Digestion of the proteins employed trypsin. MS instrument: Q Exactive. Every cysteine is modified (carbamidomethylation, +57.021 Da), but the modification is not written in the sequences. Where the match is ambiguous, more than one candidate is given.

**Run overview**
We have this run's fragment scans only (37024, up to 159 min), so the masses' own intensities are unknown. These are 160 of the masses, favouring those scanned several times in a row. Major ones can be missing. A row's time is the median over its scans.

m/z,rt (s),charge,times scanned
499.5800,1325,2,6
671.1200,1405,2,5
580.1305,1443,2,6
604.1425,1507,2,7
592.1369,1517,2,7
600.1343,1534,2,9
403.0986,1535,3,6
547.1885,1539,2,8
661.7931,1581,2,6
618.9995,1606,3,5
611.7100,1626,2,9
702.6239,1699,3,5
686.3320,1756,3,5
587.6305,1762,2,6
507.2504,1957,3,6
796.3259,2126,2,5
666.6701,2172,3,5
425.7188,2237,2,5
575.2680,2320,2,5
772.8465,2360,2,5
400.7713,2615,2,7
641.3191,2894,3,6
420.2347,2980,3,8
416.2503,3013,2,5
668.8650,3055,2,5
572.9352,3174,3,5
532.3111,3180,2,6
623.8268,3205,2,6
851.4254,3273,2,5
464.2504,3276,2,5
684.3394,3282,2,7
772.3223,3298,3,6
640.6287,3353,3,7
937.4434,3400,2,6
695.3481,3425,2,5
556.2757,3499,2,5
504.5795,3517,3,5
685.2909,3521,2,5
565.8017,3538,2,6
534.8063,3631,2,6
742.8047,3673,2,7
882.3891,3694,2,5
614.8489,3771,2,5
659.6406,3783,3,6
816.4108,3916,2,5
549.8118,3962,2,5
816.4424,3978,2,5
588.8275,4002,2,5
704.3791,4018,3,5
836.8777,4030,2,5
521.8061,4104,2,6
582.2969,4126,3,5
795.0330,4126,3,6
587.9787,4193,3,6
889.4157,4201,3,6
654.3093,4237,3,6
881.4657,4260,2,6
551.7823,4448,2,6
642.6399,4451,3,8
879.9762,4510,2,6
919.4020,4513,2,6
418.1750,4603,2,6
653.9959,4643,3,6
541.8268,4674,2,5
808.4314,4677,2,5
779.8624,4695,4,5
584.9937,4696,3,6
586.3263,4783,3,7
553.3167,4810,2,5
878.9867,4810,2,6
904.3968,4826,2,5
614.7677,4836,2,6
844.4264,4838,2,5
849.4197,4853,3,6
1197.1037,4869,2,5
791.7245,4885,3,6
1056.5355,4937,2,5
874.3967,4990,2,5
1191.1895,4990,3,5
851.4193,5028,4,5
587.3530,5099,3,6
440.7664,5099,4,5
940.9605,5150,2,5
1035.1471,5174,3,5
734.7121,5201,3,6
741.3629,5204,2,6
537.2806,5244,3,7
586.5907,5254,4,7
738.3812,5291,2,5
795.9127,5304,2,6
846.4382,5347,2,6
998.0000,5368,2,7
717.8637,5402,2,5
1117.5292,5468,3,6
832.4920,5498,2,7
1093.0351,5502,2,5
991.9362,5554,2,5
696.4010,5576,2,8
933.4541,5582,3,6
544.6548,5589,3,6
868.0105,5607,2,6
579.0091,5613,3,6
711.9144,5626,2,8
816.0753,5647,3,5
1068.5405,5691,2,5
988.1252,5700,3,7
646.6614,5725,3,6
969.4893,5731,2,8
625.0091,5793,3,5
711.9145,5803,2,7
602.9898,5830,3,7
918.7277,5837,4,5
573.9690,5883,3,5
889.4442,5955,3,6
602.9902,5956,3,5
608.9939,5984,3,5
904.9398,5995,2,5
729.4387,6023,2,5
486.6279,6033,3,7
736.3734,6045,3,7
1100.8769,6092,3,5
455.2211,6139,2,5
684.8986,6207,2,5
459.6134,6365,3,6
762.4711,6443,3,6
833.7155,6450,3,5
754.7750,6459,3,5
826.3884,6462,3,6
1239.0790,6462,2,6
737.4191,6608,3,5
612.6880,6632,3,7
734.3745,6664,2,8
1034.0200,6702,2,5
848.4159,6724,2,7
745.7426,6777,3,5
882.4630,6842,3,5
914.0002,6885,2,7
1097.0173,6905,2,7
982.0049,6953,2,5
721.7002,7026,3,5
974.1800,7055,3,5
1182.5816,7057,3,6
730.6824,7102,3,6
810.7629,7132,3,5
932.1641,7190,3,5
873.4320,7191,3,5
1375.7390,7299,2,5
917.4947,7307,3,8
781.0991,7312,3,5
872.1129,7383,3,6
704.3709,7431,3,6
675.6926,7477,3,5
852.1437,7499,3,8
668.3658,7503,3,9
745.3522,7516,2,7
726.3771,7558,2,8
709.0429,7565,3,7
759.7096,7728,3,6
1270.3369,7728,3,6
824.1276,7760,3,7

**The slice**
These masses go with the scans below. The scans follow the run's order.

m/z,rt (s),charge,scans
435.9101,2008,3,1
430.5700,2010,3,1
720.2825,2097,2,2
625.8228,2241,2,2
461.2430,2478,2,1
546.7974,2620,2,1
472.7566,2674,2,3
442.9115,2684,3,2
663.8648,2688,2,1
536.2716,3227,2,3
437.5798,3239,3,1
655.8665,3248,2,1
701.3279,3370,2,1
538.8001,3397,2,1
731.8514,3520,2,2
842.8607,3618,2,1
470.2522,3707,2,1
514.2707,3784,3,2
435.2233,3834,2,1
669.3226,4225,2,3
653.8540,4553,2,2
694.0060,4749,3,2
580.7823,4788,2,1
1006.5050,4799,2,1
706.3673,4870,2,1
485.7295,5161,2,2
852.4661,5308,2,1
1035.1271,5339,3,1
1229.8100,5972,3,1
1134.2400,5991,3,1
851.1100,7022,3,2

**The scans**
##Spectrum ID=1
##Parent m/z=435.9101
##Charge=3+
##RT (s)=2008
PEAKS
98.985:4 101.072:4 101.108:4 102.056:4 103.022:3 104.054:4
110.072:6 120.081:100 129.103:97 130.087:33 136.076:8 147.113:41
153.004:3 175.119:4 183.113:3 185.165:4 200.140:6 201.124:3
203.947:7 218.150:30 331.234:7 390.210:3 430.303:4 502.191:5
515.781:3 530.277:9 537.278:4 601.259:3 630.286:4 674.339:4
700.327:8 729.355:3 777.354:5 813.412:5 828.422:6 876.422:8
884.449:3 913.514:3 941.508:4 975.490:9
Suggested sequence: FKDRDDVVIAK - very strong, 99%
Peak annotations:
imm(K)	101.108
imm(F)	120.081
y1-18	129.103
y1-17	130.087
y1	147.113
y2-18	200.140
y2-17	201.124
y2	218.150
y3	331.234
y4	430.303
int(DRDD)	502.191
y9^2+	515.781
b4-17	530.277
b6	777.354
b7	876.422
b8	975.490

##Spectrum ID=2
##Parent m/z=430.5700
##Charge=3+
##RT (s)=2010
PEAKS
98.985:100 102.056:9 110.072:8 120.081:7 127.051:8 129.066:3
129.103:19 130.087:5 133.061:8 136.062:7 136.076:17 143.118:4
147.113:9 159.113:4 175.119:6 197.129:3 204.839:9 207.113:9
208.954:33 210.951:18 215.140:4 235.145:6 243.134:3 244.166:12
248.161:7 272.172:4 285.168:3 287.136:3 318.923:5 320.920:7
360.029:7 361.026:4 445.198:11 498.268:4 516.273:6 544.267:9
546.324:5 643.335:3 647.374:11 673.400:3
Suggested sequence: RQCVVTGGALTK - strong, 90%
Peak annotations:
y1-18	129.103
y1-17	130.087
y1	147.113
y2	248.161
b2	285.168
b3	445.198
a4	516.273
b4	544.267
y6	546.324
b5	643.335
y7	647.374

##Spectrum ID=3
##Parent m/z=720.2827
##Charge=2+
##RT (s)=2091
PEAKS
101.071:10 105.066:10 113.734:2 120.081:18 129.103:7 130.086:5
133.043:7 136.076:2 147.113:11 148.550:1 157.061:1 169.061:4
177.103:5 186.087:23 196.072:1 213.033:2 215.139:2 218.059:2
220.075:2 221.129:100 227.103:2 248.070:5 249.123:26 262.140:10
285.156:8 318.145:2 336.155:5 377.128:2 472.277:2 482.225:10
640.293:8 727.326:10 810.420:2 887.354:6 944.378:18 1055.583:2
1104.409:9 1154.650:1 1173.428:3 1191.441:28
Suggested sequence: TFSCGCSGTGYDK - very strong, 99%
Peak annotations:
imm(F)	120.081
y1-18	129.103
y1-17	130.086
imm(C(cam))	133.043
imm(Y)	136.076
y1	147.113
int(CG)	218.059
int(SC-28)	220.075
a2	221.129
int(SC)	248.070
b2	249.123
y2	262.140
b3-18	318.145
b3	336.155
y4	482.225
y6	640.293
y7	727.326
y8	887.354
y9	944.378
y10	1104.409
y11-18	1173.428
y11	1191.441

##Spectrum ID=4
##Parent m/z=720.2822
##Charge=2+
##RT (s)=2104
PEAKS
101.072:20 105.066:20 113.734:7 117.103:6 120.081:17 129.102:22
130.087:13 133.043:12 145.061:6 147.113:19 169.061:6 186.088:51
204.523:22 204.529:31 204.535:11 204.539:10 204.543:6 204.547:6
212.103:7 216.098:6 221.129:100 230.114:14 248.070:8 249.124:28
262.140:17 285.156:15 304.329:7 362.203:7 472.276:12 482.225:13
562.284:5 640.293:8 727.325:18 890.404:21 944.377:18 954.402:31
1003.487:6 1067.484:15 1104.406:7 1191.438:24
Same precursor as scan 3 and at about the same time. Shared peaks include that scan's y1, y2, y4, y6, y7, y9, y10 and y11.
Suggested sequence: TFSCGCSGTGYDK - very strong, 99%
Peak annotations:
imm(F)	120.081
y1-18	129.102
y1-17	130.087
imm(C(cam))	133.043
int(SG)	145.061
y1	147.113
int(GTG)	216.098
a2	221.129
int(SC)	248.070
b2	249.124
y2	262.140
y4	482.225
y6	640.293
y7	727.325
y9	944.377
y10	1104.406
y11	1191.438

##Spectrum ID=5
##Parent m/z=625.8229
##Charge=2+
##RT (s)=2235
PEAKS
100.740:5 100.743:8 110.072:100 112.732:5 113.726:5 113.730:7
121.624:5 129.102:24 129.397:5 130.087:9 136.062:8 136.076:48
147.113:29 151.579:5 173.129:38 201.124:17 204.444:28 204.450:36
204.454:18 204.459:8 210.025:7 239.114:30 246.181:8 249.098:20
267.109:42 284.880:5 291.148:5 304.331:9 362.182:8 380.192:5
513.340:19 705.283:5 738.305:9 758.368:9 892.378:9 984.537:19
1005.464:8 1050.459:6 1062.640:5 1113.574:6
Suggested sequence: HEIEDNPGLVK - very strong, 99%
Peak annotations:
imm(H)	110.072
y1-18	129.102
y1-17	130.087
y1	147.113
a2	239.114
y2	246.181
b2-18	249.098
b2	267.109
b3-18	362.182
b3	380.192
y5	513.340
b6	738.305
b8	892.378
y9	984.537
b9	1005.464
y10	1113.574

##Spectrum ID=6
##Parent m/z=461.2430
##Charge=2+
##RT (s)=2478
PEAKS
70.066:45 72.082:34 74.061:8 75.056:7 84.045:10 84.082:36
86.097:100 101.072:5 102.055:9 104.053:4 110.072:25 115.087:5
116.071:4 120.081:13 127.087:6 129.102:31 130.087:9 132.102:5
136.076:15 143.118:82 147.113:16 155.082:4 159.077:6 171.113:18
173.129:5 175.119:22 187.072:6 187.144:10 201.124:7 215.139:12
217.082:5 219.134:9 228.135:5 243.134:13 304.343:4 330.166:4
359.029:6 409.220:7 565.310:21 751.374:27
Suggested sequence: GIGEGVAYR - strong, 95%
Peak annotations:
imm(V)	72.082
imm(E-18)	84.045
imm(L/I)	86.097
imm(E)	102.055
imm(Y)	136.076
a2	143.118
int(GE-28)	159.077
b2	171.113
y1	175.119
int(GE)	187.072
b3	228.135
y3	409.220
y5	565.310
y7	751.374

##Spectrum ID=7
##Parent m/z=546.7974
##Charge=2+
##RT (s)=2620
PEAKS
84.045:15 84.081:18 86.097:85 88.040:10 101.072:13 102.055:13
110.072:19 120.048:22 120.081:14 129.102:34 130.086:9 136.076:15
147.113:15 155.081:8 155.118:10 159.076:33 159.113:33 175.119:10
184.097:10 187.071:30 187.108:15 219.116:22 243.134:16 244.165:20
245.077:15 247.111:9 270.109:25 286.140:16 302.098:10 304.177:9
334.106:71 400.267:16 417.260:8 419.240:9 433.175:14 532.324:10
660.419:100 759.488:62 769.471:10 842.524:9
Suggested sequence: DAM[Oxidation]VIFRPK - very strong, 99%
Peak annotations:
imm(K-17)	84.081
imm(L/I)	86.097
a1	88.040
imm(F)	120.081
y1-18	129.102
y1-17	130.086
y1	147.113
a2	159.076
b2	187.071
int(M[Oxidation]V-28)	219.116
y2	244.165
int(M[Oxidation]V)	247.111
b3-64	270.109
int(FR)	304.177
b3	334.106
y3	400.267
int(IFR)	417.260
b4	433.175
y5	660.419
y6	759.488
y7-64	842.524

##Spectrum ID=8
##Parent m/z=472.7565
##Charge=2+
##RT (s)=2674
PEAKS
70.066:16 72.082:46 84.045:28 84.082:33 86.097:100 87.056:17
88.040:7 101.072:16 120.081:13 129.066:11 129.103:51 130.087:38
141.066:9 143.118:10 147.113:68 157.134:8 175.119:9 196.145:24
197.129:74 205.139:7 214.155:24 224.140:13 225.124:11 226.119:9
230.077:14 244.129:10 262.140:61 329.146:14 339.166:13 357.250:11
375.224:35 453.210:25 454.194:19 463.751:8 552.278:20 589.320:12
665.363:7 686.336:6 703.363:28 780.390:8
Suggested sequence: QLNDVLDK - strong, 95%
Peak annotations:
imm(V)	72.082
imm(Q-17)	84.045
imm(K-17)	84.082
imm(L/I)	86.097
imm(N)	87.056
imm(D)	88.040
a1	101.072
y1-18	129.103
y1-17	130.087
y1	147.113
a2	214.155
b2-18	224.140
b2-17	225.124
int(ND)	230.077
y2-18	244.129
y2	262.140
int(NDV)	329.146
b3-17	339.166
y3	375.224
b4-18	453.210
b4-17	454.194
parent-18^2+	463.751
b5-18	552.278
y5	589.320
b6-18	665.363
y6-17	686.336
y6	703.363
b7-18	780.390

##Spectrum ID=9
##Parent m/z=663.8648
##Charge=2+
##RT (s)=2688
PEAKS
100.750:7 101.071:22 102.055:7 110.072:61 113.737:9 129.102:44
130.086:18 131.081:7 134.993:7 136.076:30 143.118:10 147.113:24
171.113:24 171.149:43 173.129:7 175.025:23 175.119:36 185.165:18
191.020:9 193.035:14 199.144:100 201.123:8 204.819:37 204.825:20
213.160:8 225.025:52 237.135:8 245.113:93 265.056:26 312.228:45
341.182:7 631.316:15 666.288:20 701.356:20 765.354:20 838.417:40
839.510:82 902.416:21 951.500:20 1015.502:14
Suggested sequence: VVIIHVNEM[Oxidation]TR - very strong, 99%
Peak annotations:
imm(E)	102.055
imm(H)	110.072
a2	171.149
y1	175.119
b2	199.144
b3	312.228
y5	666.288
y6-64	701.356
y6	765.354
y7-64	838.417
y7	902.416
y8-64	951.500
y8	1015.502

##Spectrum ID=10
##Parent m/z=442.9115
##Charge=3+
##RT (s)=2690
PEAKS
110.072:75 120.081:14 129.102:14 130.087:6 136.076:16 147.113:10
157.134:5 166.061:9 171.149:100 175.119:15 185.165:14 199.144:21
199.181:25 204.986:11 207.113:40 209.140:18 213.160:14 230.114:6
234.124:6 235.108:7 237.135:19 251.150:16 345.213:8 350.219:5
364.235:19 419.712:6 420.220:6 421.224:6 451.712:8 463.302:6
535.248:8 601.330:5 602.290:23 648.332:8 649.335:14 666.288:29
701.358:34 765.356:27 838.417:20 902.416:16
Same neutral mass as scan 9, in a different charge state and at about the same time. Recurring here: scan 9's b2, y1, y5, y6 and y7.
Suggested sequence: VVIIHVNEM[Oxidation]TR - very strong, 99%
Peak annotations:
imm(H)	110.072
a2	171.149
y1	175.119
int(VI-28)	185.165
b2	199.144
int(HV-28)	209.140
int(VI)	213.160
int(HV)	237.135
int(IH)	251.150
int(IHV)	350.219
int(IIH)	364.235
y7-64^2+	419.712
y7^2+	451.712
int(VIIH)	463.302
y5-64	602.290
y5	666.288
y6-64	701.358
y6	765.356
y7-64	838.417
y7	902.416

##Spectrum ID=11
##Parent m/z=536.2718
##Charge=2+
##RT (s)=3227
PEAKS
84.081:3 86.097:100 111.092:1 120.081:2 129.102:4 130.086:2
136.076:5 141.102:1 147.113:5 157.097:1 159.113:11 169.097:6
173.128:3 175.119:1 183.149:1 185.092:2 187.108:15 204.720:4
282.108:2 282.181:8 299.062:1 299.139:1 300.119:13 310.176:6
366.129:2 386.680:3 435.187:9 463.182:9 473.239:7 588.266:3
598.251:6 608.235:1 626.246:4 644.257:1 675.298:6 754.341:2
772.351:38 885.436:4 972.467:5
Suggested sequence: VSLPSDYYK - very strong, 99%
Peak annotations:
imm(K-17)	84.081
imm(L/I)	86.097
y1-18	129.102
y1-17	130.086
imm(Y)	136.076
y1	147.113
int(PS-28)	157.097
a2	159.113
b2-18	169.097
int(PS)	185.092
b2	187.108
int(PSD-18)	282.108
b3-18	282.181
int(PSD)	300.119
y2	310.176
int(SDY)	366.129
y6^2+	386.680
int(PSDY)	463.182
y3	473.239
y4	588.266
int(PSDYY)	626.246
y5	675.298
y6-18	754.341
y6	772.351
y7	885.436
y8	972.467

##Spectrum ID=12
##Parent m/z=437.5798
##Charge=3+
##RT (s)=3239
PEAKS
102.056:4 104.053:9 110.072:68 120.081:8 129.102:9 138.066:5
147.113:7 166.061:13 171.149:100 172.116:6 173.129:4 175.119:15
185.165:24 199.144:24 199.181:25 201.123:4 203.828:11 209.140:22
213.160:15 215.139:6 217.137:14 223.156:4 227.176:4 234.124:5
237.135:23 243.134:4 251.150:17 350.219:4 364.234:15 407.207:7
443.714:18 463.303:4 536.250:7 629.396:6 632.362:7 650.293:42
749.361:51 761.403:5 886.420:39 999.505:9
Relative to scan 10, the neutral mass is about 16.00 Da lighter. Shared peaks include that scan's b2 and y1. Shifted by that mass, divided by the ion's charge: that scan's y5 to 650.293, y6 to 749.361, y7 to 886.420, y7^2+ to 443.714.
Suggested sequence: VVIIHVNEMTR - very strong, 99%
Peak annotations:
imm(E)	102.056
imm(M)	104.053
imm(H)	110.072
a2	171.149
y1	175.119
int(VI-28)	185.165
b2	199.144
int(II-28)	199.181
int(HV-28)	209.140
int(VI)	213.160
int(IH-28)	223.156
int(II)	227.176
int(HV)	237.135
int(IH)	251.150
int(IHV)	350.219
int(IIH)	364.234
y3	407.207
y7^2+	443.714
int(VIIH)	463.303
y4	536.250
y5	650.293
y6	749.361
y7	886.420
y8	999.505

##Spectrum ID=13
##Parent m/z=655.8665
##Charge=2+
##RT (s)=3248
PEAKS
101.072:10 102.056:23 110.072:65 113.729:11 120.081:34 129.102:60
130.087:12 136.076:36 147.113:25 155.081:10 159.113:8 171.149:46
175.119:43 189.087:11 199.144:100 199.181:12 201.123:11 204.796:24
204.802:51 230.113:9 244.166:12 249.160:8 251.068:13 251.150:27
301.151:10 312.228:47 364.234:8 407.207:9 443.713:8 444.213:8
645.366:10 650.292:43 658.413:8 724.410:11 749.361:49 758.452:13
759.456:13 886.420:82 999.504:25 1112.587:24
The same neutral mass as scan 12, at another charge and at about the same time. The peaks in common include scan 12's b2, y1, y3, y5, y6, y7, y7^2+ and y8.
Suggested sequence: VVIIHVNEMTR - very strong, 99%
Peak annotations:
imm(E)	102.056
imm(H)	110.072
a2	171.149
y1	175.119
b2	199.144
int(IH)	251.150
b3	312.228
int(IIH)	364.234
y3	407.207
y7^2+	443.713
y7^2+ isotope	444.213
y5	650.292
y6	749.361
b7-17	758.452
y7	886.420
y8	999.504
y9	1112.587

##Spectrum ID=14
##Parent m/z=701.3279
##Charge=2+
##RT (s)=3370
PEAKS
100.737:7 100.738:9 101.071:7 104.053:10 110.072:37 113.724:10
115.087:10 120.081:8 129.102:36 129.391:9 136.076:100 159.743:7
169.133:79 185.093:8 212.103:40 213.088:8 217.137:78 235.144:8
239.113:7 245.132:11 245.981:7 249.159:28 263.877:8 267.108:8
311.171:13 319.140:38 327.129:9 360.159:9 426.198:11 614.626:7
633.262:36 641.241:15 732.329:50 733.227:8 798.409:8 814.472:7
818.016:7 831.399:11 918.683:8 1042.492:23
Suggested sequence: IMDPNVVGQEHY - very strong, 99%
Peak annotations:
imm(Q)	101.071
imm(M)	104.053
imm(H)	110.072
imm(Y)	136.076
int(DP-28)	185.093
int(PN)	212.103
int(DP)	213.088
a2	217.137
int(EH-28)	239.113
b2	245.132
int(EH)	267.108
int(PNV)	311.171
y2	319.140
int(DPN)	327.129
b3	360.159
int(DPNV)	426.198
y5	633.262
y6	732.329
y7	831.399
y9	1042.492

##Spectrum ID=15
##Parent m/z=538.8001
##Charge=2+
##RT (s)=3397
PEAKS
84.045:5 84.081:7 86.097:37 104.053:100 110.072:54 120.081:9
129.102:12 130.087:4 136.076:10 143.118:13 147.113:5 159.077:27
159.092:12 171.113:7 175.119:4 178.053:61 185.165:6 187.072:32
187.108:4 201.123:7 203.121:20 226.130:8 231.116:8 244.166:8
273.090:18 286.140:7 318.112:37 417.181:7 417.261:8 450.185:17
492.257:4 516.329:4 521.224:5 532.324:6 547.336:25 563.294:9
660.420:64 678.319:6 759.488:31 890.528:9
Compared with scan 7, the neutral mass is about 15.99 Da lighter. Shared peaks include that scan's b2, y1, y2, y5 and y6. Moved by the same mass: that scan's b3 to 318.112, b4 to 417.181.
Suggested sequence: DAMVIFRPK - very strong, 99%
Peak annotations:
imm(K-17)	84.081
imm(L/I)	86.097
imm(M)	104.053
imm(F)	120.081
y1-18	129.102
y1-17	130.087
y1	147.113
a2	159.077
b2	187.072
int(MV-28)	203.121
int(MV)	231.116
y2	244.166
b3	318.112
b4	417.181
int(IFR)	417.261
int(VIFR)	516.329
y4	547.336
y5	660.420
y6	759.488
y7	890.528

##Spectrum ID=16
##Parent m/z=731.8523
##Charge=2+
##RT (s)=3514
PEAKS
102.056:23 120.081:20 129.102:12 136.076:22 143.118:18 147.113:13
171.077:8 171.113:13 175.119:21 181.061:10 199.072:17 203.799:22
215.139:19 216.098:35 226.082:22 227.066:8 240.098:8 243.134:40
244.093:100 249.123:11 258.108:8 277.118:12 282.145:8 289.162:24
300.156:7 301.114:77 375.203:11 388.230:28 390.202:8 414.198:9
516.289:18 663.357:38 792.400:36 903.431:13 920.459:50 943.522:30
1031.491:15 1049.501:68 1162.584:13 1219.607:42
Suggested sequence: NEGLEQEFQVNR - very strong, 99%
Peak annotations:
imm(E)	102.056
imm(F)	120.081
int(GL-28)	143.118
int(GL)	171.113
y1	175.119
int(LE-28)	215.139
a2	216.098
b2-18	226.082
b2-17	227.066
int(EQ-18)	240.098
int(LE)	243.134
b2	244.093
int(EF-28)	249.123
int(EQ)	258.108
int(EF)	277.118
int(EGL-18)	282.145
y2	289.162
int(EGL)	300.156
b3	301.114
int(FQV)	375.203
y3	388.230
b4	414.198
y4	516.289
y5	663.357
y6	792.400
y7-17	903.431
y7	920.459
y8-18	1031.491
y8	1049.501
y9	1162.584
y10	1219.607

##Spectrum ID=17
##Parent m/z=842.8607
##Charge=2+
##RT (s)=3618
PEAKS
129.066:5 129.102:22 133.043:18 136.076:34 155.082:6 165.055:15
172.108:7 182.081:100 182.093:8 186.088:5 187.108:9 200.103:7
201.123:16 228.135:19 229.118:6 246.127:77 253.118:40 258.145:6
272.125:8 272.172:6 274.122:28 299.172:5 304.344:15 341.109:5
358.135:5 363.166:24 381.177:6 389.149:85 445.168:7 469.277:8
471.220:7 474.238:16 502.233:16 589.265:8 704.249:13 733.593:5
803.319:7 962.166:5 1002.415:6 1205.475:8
Suggested sequence: CIDISGDSGQGDVQAY - very strong, 99%
Peak annotations:
a1	133.043
imm(Y)	136.076
int(QA-28)	172.108
y1	182.081
int(GQ)	186.088
int(QA)	200.103
int(IS)	201.123
int(VQ)	228.135
int(ID)	229.118
a2	246.127
y2	253.118
int(ISG)	258.145
int(GDV)	272.125
b2	274.122
int(VQA)	299.172
int(GQGD)	358.135
y3-18	363.166
y3	381.177
b3	389.149
a4	474.238
b4	502.233
b5	589.265
b12	1205.475

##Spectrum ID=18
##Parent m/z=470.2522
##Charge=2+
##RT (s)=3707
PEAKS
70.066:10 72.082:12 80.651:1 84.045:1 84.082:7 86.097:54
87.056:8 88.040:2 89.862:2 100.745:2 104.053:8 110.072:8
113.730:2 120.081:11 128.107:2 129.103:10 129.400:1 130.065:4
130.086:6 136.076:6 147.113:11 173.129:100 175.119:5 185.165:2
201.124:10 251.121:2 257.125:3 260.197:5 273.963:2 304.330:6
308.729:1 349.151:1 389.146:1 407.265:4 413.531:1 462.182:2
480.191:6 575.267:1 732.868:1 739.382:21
Suggested sequence: SLGGSMFIK - strong, 95%
Peak annotations:
imm(K-17)	84.082
imm(L/I)	86.097
imm(M)	104.053
imm(F)	120.081
y1-18	129.103
y1-17	130.086
y1	147.113
a2	173.129
b2	201.124
y2	260.197
y3	407.265
y7	739.382

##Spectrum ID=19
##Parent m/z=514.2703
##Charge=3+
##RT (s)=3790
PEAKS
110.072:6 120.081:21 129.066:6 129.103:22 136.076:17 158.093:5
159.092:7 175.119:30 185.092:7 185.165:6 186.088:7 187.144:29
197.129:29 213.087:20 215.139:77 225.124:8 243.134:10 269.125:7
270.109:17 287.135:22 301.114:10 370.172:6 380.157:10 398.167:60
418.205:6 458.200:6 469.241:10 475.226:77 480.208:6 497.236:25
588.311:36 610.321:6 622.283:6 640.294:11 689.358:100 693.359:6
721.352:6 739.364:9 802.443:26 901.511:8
Suggested sequence: ELPDGQVITIGNER - very strong, 99%
Peak annotations:
y1-17	158.093
y1	175.119
int(PD-28)	185.092
int(GQ)	186.088
int(PD)	213.087
a2	215.139
b2-18	225.124
b2	243.134
int(PDG)	270.109
y2-17	287.135
int(DGQ)	301.114
int(PDGQ)	398.167
y3	418.205
y4-17	458.200
y4	475.226
int(PDGQV)	497.236
y5	588.311
int(PDGQVI)	610.321
b6-18	622.283
b6	640.294
y6	689.358
b7-18	721.352
b7	739.364
y7	802.443
y8	901.511

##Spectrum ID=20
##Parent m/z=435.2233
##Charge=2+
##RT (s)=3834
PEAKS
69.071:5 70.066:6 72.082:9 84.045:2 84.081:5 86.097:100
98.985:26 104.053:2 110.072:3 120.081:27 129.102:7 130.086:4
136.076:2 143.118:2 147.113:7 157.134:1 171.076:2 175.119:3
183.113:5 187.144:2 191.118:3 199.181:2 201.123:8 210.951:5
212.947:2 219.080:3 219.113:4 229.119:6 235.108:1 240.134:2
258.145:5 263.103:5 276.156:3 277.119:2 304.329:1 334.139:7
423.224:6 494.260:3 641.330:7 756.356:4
Suggested sequence: IDFAFEK - very strong, 98%
Peak annotations:
imm(E-18)	84.045
imm(K-17)	84.081
imm(L/I)	86.097
imm(F)	120.081
y1-18	129.102
y1-17	130.086
y1	147.113
int(FA-28)	191.118
a2	201.123
int(FA)	219.113
b2	229.119
int(DF-28)	235.108
y2-18	258.145
int(DF)	263.103
y2	276.156
int(FE)	277.119
int(DFA)	334.139
y3	423.224
y4	494.260
y5	641.330
y6	756.356

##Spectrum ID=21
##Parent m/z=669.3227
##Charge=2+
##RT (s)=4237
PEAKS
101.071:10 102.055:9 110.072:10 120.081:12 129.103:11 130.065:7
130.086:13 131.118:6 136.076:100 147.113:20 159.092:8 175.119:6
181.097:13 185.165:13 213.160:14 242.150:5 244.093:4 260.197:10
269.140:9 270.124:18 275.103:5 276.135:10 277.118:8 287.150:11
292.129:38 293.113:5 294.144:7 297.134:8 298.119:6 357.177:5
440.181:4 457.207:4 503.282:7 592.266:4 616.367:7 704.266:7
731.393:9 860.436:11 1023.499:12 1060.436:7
Suggested sequence: QWYEDLNEIK - very strong, 99%
Peak annotations:
a1	101.071
imm(E)	102.055
y1-18	129.103
y1-17	130.086
imm(Y)	136.076
y1	147.113
imm(W)	159.092
int(NE)	244.093
y2	260.197
int(YE-18)	275.103
a2	287.150
int(YE)	293.113
b2-18	297.134
b2-17	298.119
int(LNE)	357.177
y4	503.282
y5	616.367
b5-18	704.266
y6	731.393
y7	860.436
y8	1023.499
b8-18	1060.436

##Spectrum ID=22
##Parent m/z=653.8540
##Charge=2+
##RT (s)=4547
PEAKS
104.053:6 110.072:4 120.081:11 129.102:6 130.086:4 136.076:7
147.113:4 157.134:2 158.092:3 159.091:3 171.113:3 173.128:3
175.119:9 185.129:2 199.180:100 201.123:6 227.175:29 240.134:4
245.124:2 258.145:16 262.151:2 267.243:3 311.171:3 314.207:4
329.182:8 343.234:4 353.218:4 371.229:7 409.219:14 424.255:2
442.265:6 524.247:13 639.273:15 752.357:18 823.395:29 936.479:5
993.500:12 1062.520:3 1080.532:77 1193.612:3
Suggested sequence: IISGLAIDDFSR - very strong, 99%
Peak annotations:
imm(F)	120.081
int(LA-28)	157.134
y1-17	158.092
int(GL)	171.113
int(IS-28)	173.128
y1	175.119
int(LA)	185.129
a2	199.180
int(IS)	201.123
b2	227.175
int(ISG-18)	240.134
y2-17	245.124
int(ISG)	258.145
y2	262.151
b3	314.207
int(SGLA)	329.182
a4	343.234
b4-18	353.218
b4	371.229
y3	409.219
y4	524.247
y5	639.273
y6	752.357
y7	823.395
y8	936.479
y9	993.500
y10-18	1062.520
y10	1080.532
y11	1193.612

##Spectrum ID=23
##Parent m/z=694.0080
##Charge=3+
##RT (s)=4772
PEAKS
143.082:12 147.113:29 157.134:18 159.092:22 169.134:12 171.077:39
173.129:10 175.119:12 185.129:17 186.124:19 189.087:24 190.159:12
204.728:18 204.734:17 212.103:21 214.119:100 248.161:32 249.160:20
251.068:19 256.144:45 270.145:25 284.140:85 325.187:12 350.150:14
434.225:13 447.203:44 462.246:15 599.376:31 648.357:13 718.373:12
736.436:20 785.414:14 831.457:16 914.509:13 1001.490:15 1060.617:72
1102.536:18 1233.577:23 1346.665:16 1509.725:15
Suggested sequence: STVPWYIMTSEHTLGETK - very strong, 99%
Peak annotations:
y1	147.113
imm(W)	159.092
b2-18	171.077
b2	189.087
y2	248.161
b3-18	270.145
y4	434.225
int(PWY)	447.203
y6	648.357
y7	785.414
y9	1001.490
y10	1102.536
y11	1233.577
y12	1346.665
y13	1509.725

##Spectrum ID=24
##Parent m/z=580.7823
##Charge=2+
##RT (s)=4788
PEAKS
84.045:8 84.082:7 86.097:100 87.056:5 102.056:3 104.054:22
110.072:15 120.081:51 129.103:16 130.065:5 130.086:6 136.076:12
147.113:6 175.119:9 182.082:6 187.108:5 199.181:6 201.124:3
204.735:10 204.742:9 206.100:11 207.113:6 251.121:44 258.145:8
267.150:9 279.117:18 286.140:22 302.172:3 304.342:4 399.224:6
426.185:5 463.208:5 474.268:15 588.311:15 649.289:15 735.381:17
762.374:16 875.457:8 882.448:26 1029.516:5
Suggested sequence: MFFFNPTTR - very strong, 98%
Peak annotations:
imm(N)	87.056
imm(M)	104.054
imm(F)	120.081
y1	175.119
a2	251.121
b2	279.117
b3	426.185
y4	474.268
y5	588.311
y6	735.381
y7	882.448
y8	1029.516

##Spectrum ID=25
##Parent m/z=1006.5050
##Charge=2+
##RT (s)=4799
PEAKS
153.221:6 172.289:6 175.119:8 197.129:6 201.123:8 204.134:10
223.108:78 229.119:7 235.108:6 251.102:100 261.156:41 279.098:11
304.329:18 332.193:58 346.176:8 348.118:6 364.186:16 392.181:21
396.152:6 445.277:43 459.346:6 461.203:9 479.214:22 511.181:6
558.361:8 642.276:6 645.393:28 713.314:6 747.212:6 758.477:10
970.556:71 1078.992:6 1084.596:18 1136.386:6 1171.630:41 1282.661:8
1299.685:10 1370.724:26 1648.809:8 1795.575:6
Suggested sequence: SYIDYAQSNPDLSILAGGK - very strong, 99%
Peak annotations:
int(LS)	201.123
y2	204.134
a2	223.108
int(ID)	229.119
int(YA)	235.108
b2	251.102
y3	261.156
int(DY)	279.098
y4	332.193
b3-18	346.176
b3	364.186
int(YID)	392.181
y5	445.277
b4-18	461.203
b4	479.214
y6	558.361
b5	642.276
y7	645.393
b6	713.314
y8	758.477
y10	970.556
y11	1084.596
y12	1171.630
y13-17	1282.661
y13	1299.685
y14	1370.724
y16	1648.809

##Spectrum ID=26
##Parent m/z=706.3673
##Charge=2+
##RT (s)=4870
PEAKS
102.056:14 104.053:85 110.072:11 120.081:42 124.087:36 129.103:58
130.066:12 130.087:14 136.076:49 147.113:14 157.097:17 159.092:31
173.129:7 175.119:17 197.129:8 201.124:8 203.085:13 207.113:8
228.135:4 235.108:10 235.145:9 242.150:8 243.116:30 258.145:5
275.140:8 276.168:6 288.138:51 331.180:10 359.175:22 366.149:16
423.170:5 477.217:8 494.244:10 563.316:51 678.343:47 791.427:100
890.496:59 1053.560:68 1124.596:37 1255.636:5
Suggested sequence: GVMAYVIDSSLTR - very strong, 99%
Peak annotations:
imm(M)	104.053
a2	129.103
imm(Y)	136.076
b2	157.097
int(SL-28)	173.129
y1	175.119
int(SL)	201.124
int(MA)	203.085
int(AY-28)	207.113
int(AY)	235.108
y2	276.168
b3	288.138
a4	331.180
b4	359.175
int(MAY)	366.149
y5	563.316
y6	678.343
y7	791.427
y8	890.496
y9	1053.560
y10	1124.596
y11	1255.636

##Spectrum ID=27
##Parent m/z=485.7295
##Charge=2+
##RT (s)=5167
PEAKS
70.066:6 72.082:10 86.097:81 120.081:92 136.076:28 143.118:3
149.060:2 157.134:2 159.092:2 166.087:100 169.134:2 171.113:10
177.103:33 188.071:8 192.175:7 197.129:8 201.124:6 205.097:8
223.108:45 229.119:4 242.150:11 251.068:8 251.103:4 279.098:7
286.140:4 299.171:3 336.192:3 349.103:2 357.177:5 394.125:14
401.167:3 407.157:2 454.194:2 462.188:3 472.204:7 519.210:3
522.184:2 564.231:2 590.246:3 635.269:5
Suggested sequence: YDDIGALGF - very strong, 99%
Peak annotations:
imm(L/I)	86.097
imm(F)	120.081
imm(Y)	136.076
int(IG-28)	143.118
y1	166.087
int(IG)	171.113
int(DI-28)	201.124
y2-18	205.097
y2	223.108
int(DI)	229.119
int(IGA)	242.150
a2	251.103
b2	279.098
int(DIG)	286.140
int(GALG)	299.171
y3	336.192
int(DIGA)	357.177
b3	394.125
int(DDIG)	401.167
b5	564.231
b6	635.269

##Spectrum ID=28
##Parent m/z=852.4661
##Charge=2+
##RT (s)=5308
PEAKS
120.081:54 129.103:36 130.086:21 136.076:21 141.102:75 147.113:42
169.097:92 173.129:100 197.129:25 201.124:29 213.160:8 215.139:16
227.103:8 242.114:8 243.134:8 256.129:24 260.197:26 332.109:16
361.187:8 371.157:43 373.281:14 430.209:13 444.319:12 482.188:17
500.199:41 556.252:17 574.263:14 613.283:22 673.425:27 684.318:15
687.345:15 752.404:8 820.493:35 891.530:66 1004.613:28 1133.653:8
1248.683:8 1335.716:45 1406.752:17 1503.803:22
Suggested sequence: TVPASDEIAFTQALLK - very strong, 99%
Peak annotations:
imm(F)	120.081
y1-18	129.103
y1-17	130.086
int(PA-28)	141.102
y1	147.113
int(PA)	169.097
a2	173.129
int(VP)	197.129
b2	201.124
int(EI-28)	215.139
int(EI)	243.134
int(PAS)	256.129
y2	260.197
int(SDE)	332.109
int(PASD)	371.157
y3	373.281
y4	444.319
int(PASDE)	500.199
int(PASDEI)	613.283
y6	673.425
y14^2+	752.404
y7	820.493
y8	891.530
y9	1004.613
y10	1133.653
y11	1248.683
y12	1335.716
y13	1406.752
y14	1503.803

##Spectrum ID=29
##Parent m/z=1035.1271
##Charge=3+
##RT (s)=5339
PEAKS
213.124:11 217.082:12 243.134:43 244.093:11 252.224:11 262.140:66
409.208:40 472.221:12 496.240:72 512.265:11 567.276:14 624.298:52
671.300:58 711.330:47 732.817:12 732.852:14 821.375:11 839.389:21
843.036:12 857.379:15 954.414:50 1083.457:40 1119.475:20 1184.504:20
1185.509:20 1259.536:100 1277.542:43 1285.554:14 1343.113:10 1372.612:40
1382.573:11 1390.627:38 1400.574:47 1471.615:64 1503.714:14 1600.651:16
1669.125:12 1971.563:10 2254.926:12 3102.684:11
Suggested sequence: MTVAHMWFDGTIIEADTTEDQSGASFDK - very strong, 99%
Peak annotations:
int(DT)	217.082
int(IE)	243.134
int(DQ)	244.093
y2	262.140
y3	409.208
y4	496.240
y5	567.276
y6	624.298
b6	671.300
y7	711.330
y8-18	821.375
y8	839.389
b7	857.379
y9	954.414
y10	1083.457
b9	1119.475
y11	1184.504
y11 isotope	1185.509
b11-18	1259.536
b11	1277.542
y12	1285.554
b12-18	1372.612
y13-18	1382.573
b12	1390.627
y13	1400.574
y14	1471.615
b13	1503.714
y15	1600.651

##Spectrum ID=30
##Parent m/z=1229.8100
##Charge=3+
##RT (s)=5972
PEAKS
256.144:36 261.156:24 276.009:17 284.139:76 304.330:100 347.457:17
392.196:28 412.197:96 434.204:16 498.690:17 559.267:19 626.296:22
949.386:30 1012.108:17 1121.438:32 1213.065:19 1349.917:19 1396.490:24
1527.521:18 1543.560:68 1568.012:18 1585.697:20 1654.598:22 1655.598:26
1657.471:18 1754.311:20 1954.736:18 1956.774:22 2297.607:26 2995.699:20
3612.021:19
Suggested sequence: none found

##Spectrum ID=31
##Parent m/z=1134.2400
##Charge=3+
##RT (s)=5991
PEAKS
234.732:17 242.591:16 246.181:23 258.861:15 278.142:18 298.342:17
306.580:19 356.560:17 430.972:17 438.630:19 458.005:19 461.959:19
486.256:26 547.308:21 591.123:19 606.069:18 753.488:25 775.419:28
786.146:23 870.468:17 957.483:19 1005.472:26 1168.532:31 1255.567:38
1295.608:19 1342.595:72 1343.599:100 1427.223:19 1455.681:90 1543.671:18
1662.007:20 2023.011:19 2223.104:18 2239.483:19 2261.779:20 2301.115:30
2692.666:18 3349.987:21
Suggested sequence: TLTKPLVSFDTLNAASGEVLSSYDDLDSDVVK selected as M+1 - moderate, 80%; TLTKPLVSFDTLN[Deamidated]AASGEVLSSYDDLDSDVVK - very weak, 5%
Either deamidation, or the instrument picked a heavier isotope.
Peak annotations, taking the likeliest candidate:
y2	246.181
y5	547.308
b7	753.488
y7	775.419
y9	1005.472
y10	1168.532
y11	1255.567
y12	1342.595
y12 isotope	1343.599
y13	1455.681

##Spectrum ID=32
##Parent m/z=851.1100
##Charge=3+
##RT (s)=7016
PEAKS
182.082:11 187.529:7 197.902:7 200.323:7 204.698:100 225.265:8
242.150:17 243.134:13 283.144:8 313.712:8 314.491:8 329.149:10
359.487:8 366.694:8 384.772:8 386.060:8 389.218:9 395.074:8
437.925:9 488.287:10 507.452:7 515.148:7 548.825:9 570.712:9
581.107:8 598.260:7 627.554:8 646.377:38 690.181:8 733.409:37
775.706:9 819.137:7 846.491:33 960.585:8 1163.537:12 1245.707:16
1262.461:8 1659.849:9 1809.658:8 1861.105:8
Suggested sequence: none found

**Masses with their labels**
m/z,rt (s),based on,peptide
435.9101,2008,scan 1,FKDRDDVVIAK
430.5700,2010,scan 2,RQCVVTGGALTK
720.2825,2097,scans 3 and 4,TFSCGCSGTGYDK
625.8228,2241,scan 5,HEIEDNPGLVK
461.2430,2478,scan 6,GIGEGVAYR
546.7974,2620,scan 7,DAM[Oxidation]VIFRPK
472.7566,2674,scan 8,QLNDVLDK
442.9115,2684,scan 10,VVIIHVNEM[Oxidation]TR
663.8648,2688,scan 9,VVIIHVNEM[Oxidation]TR
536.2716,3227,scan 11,VSLPSDYYK
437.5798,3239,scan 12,VVIIHVNEMTR
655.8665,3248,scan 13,VVIIHVNEMTR
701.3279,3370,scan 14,IMDPNVVGQEHY
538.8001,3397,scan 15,DAMVIFRPK
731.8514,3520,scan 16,NEGLEQEFQVNR
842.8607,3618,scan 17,CIDISGDSGQGDVQAY
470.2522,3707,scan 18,SLGGSMFIK
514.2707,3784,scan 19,ELPDGQVITIGNER
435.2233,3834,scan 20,IDFAFEK
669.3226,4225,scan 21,QWYEDLNEIK
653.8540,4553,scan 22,IISGLAIDDFSR
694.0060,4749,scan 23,STVPWYIMTSEHTLGETK
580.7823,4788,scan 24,MFFFNPTTR
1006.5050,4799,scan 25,SYIDYAQSNPDLSILAGGK
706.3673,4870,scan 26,GVMAYVIDSSLTR
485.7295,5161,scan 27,YDDIGALGF
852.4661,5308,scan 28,TVPASDEIAFTQALLK
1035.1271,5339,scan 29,MTVAHMWFDGTIIEADTTEDQSGASFDK
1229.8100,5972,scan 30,unassigned
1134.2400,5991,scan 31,TLTKPLVSFDTLNAASGEVLSSYDDLDSDVVK selected as M+1 (uncertain)
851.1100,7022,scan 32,unassigned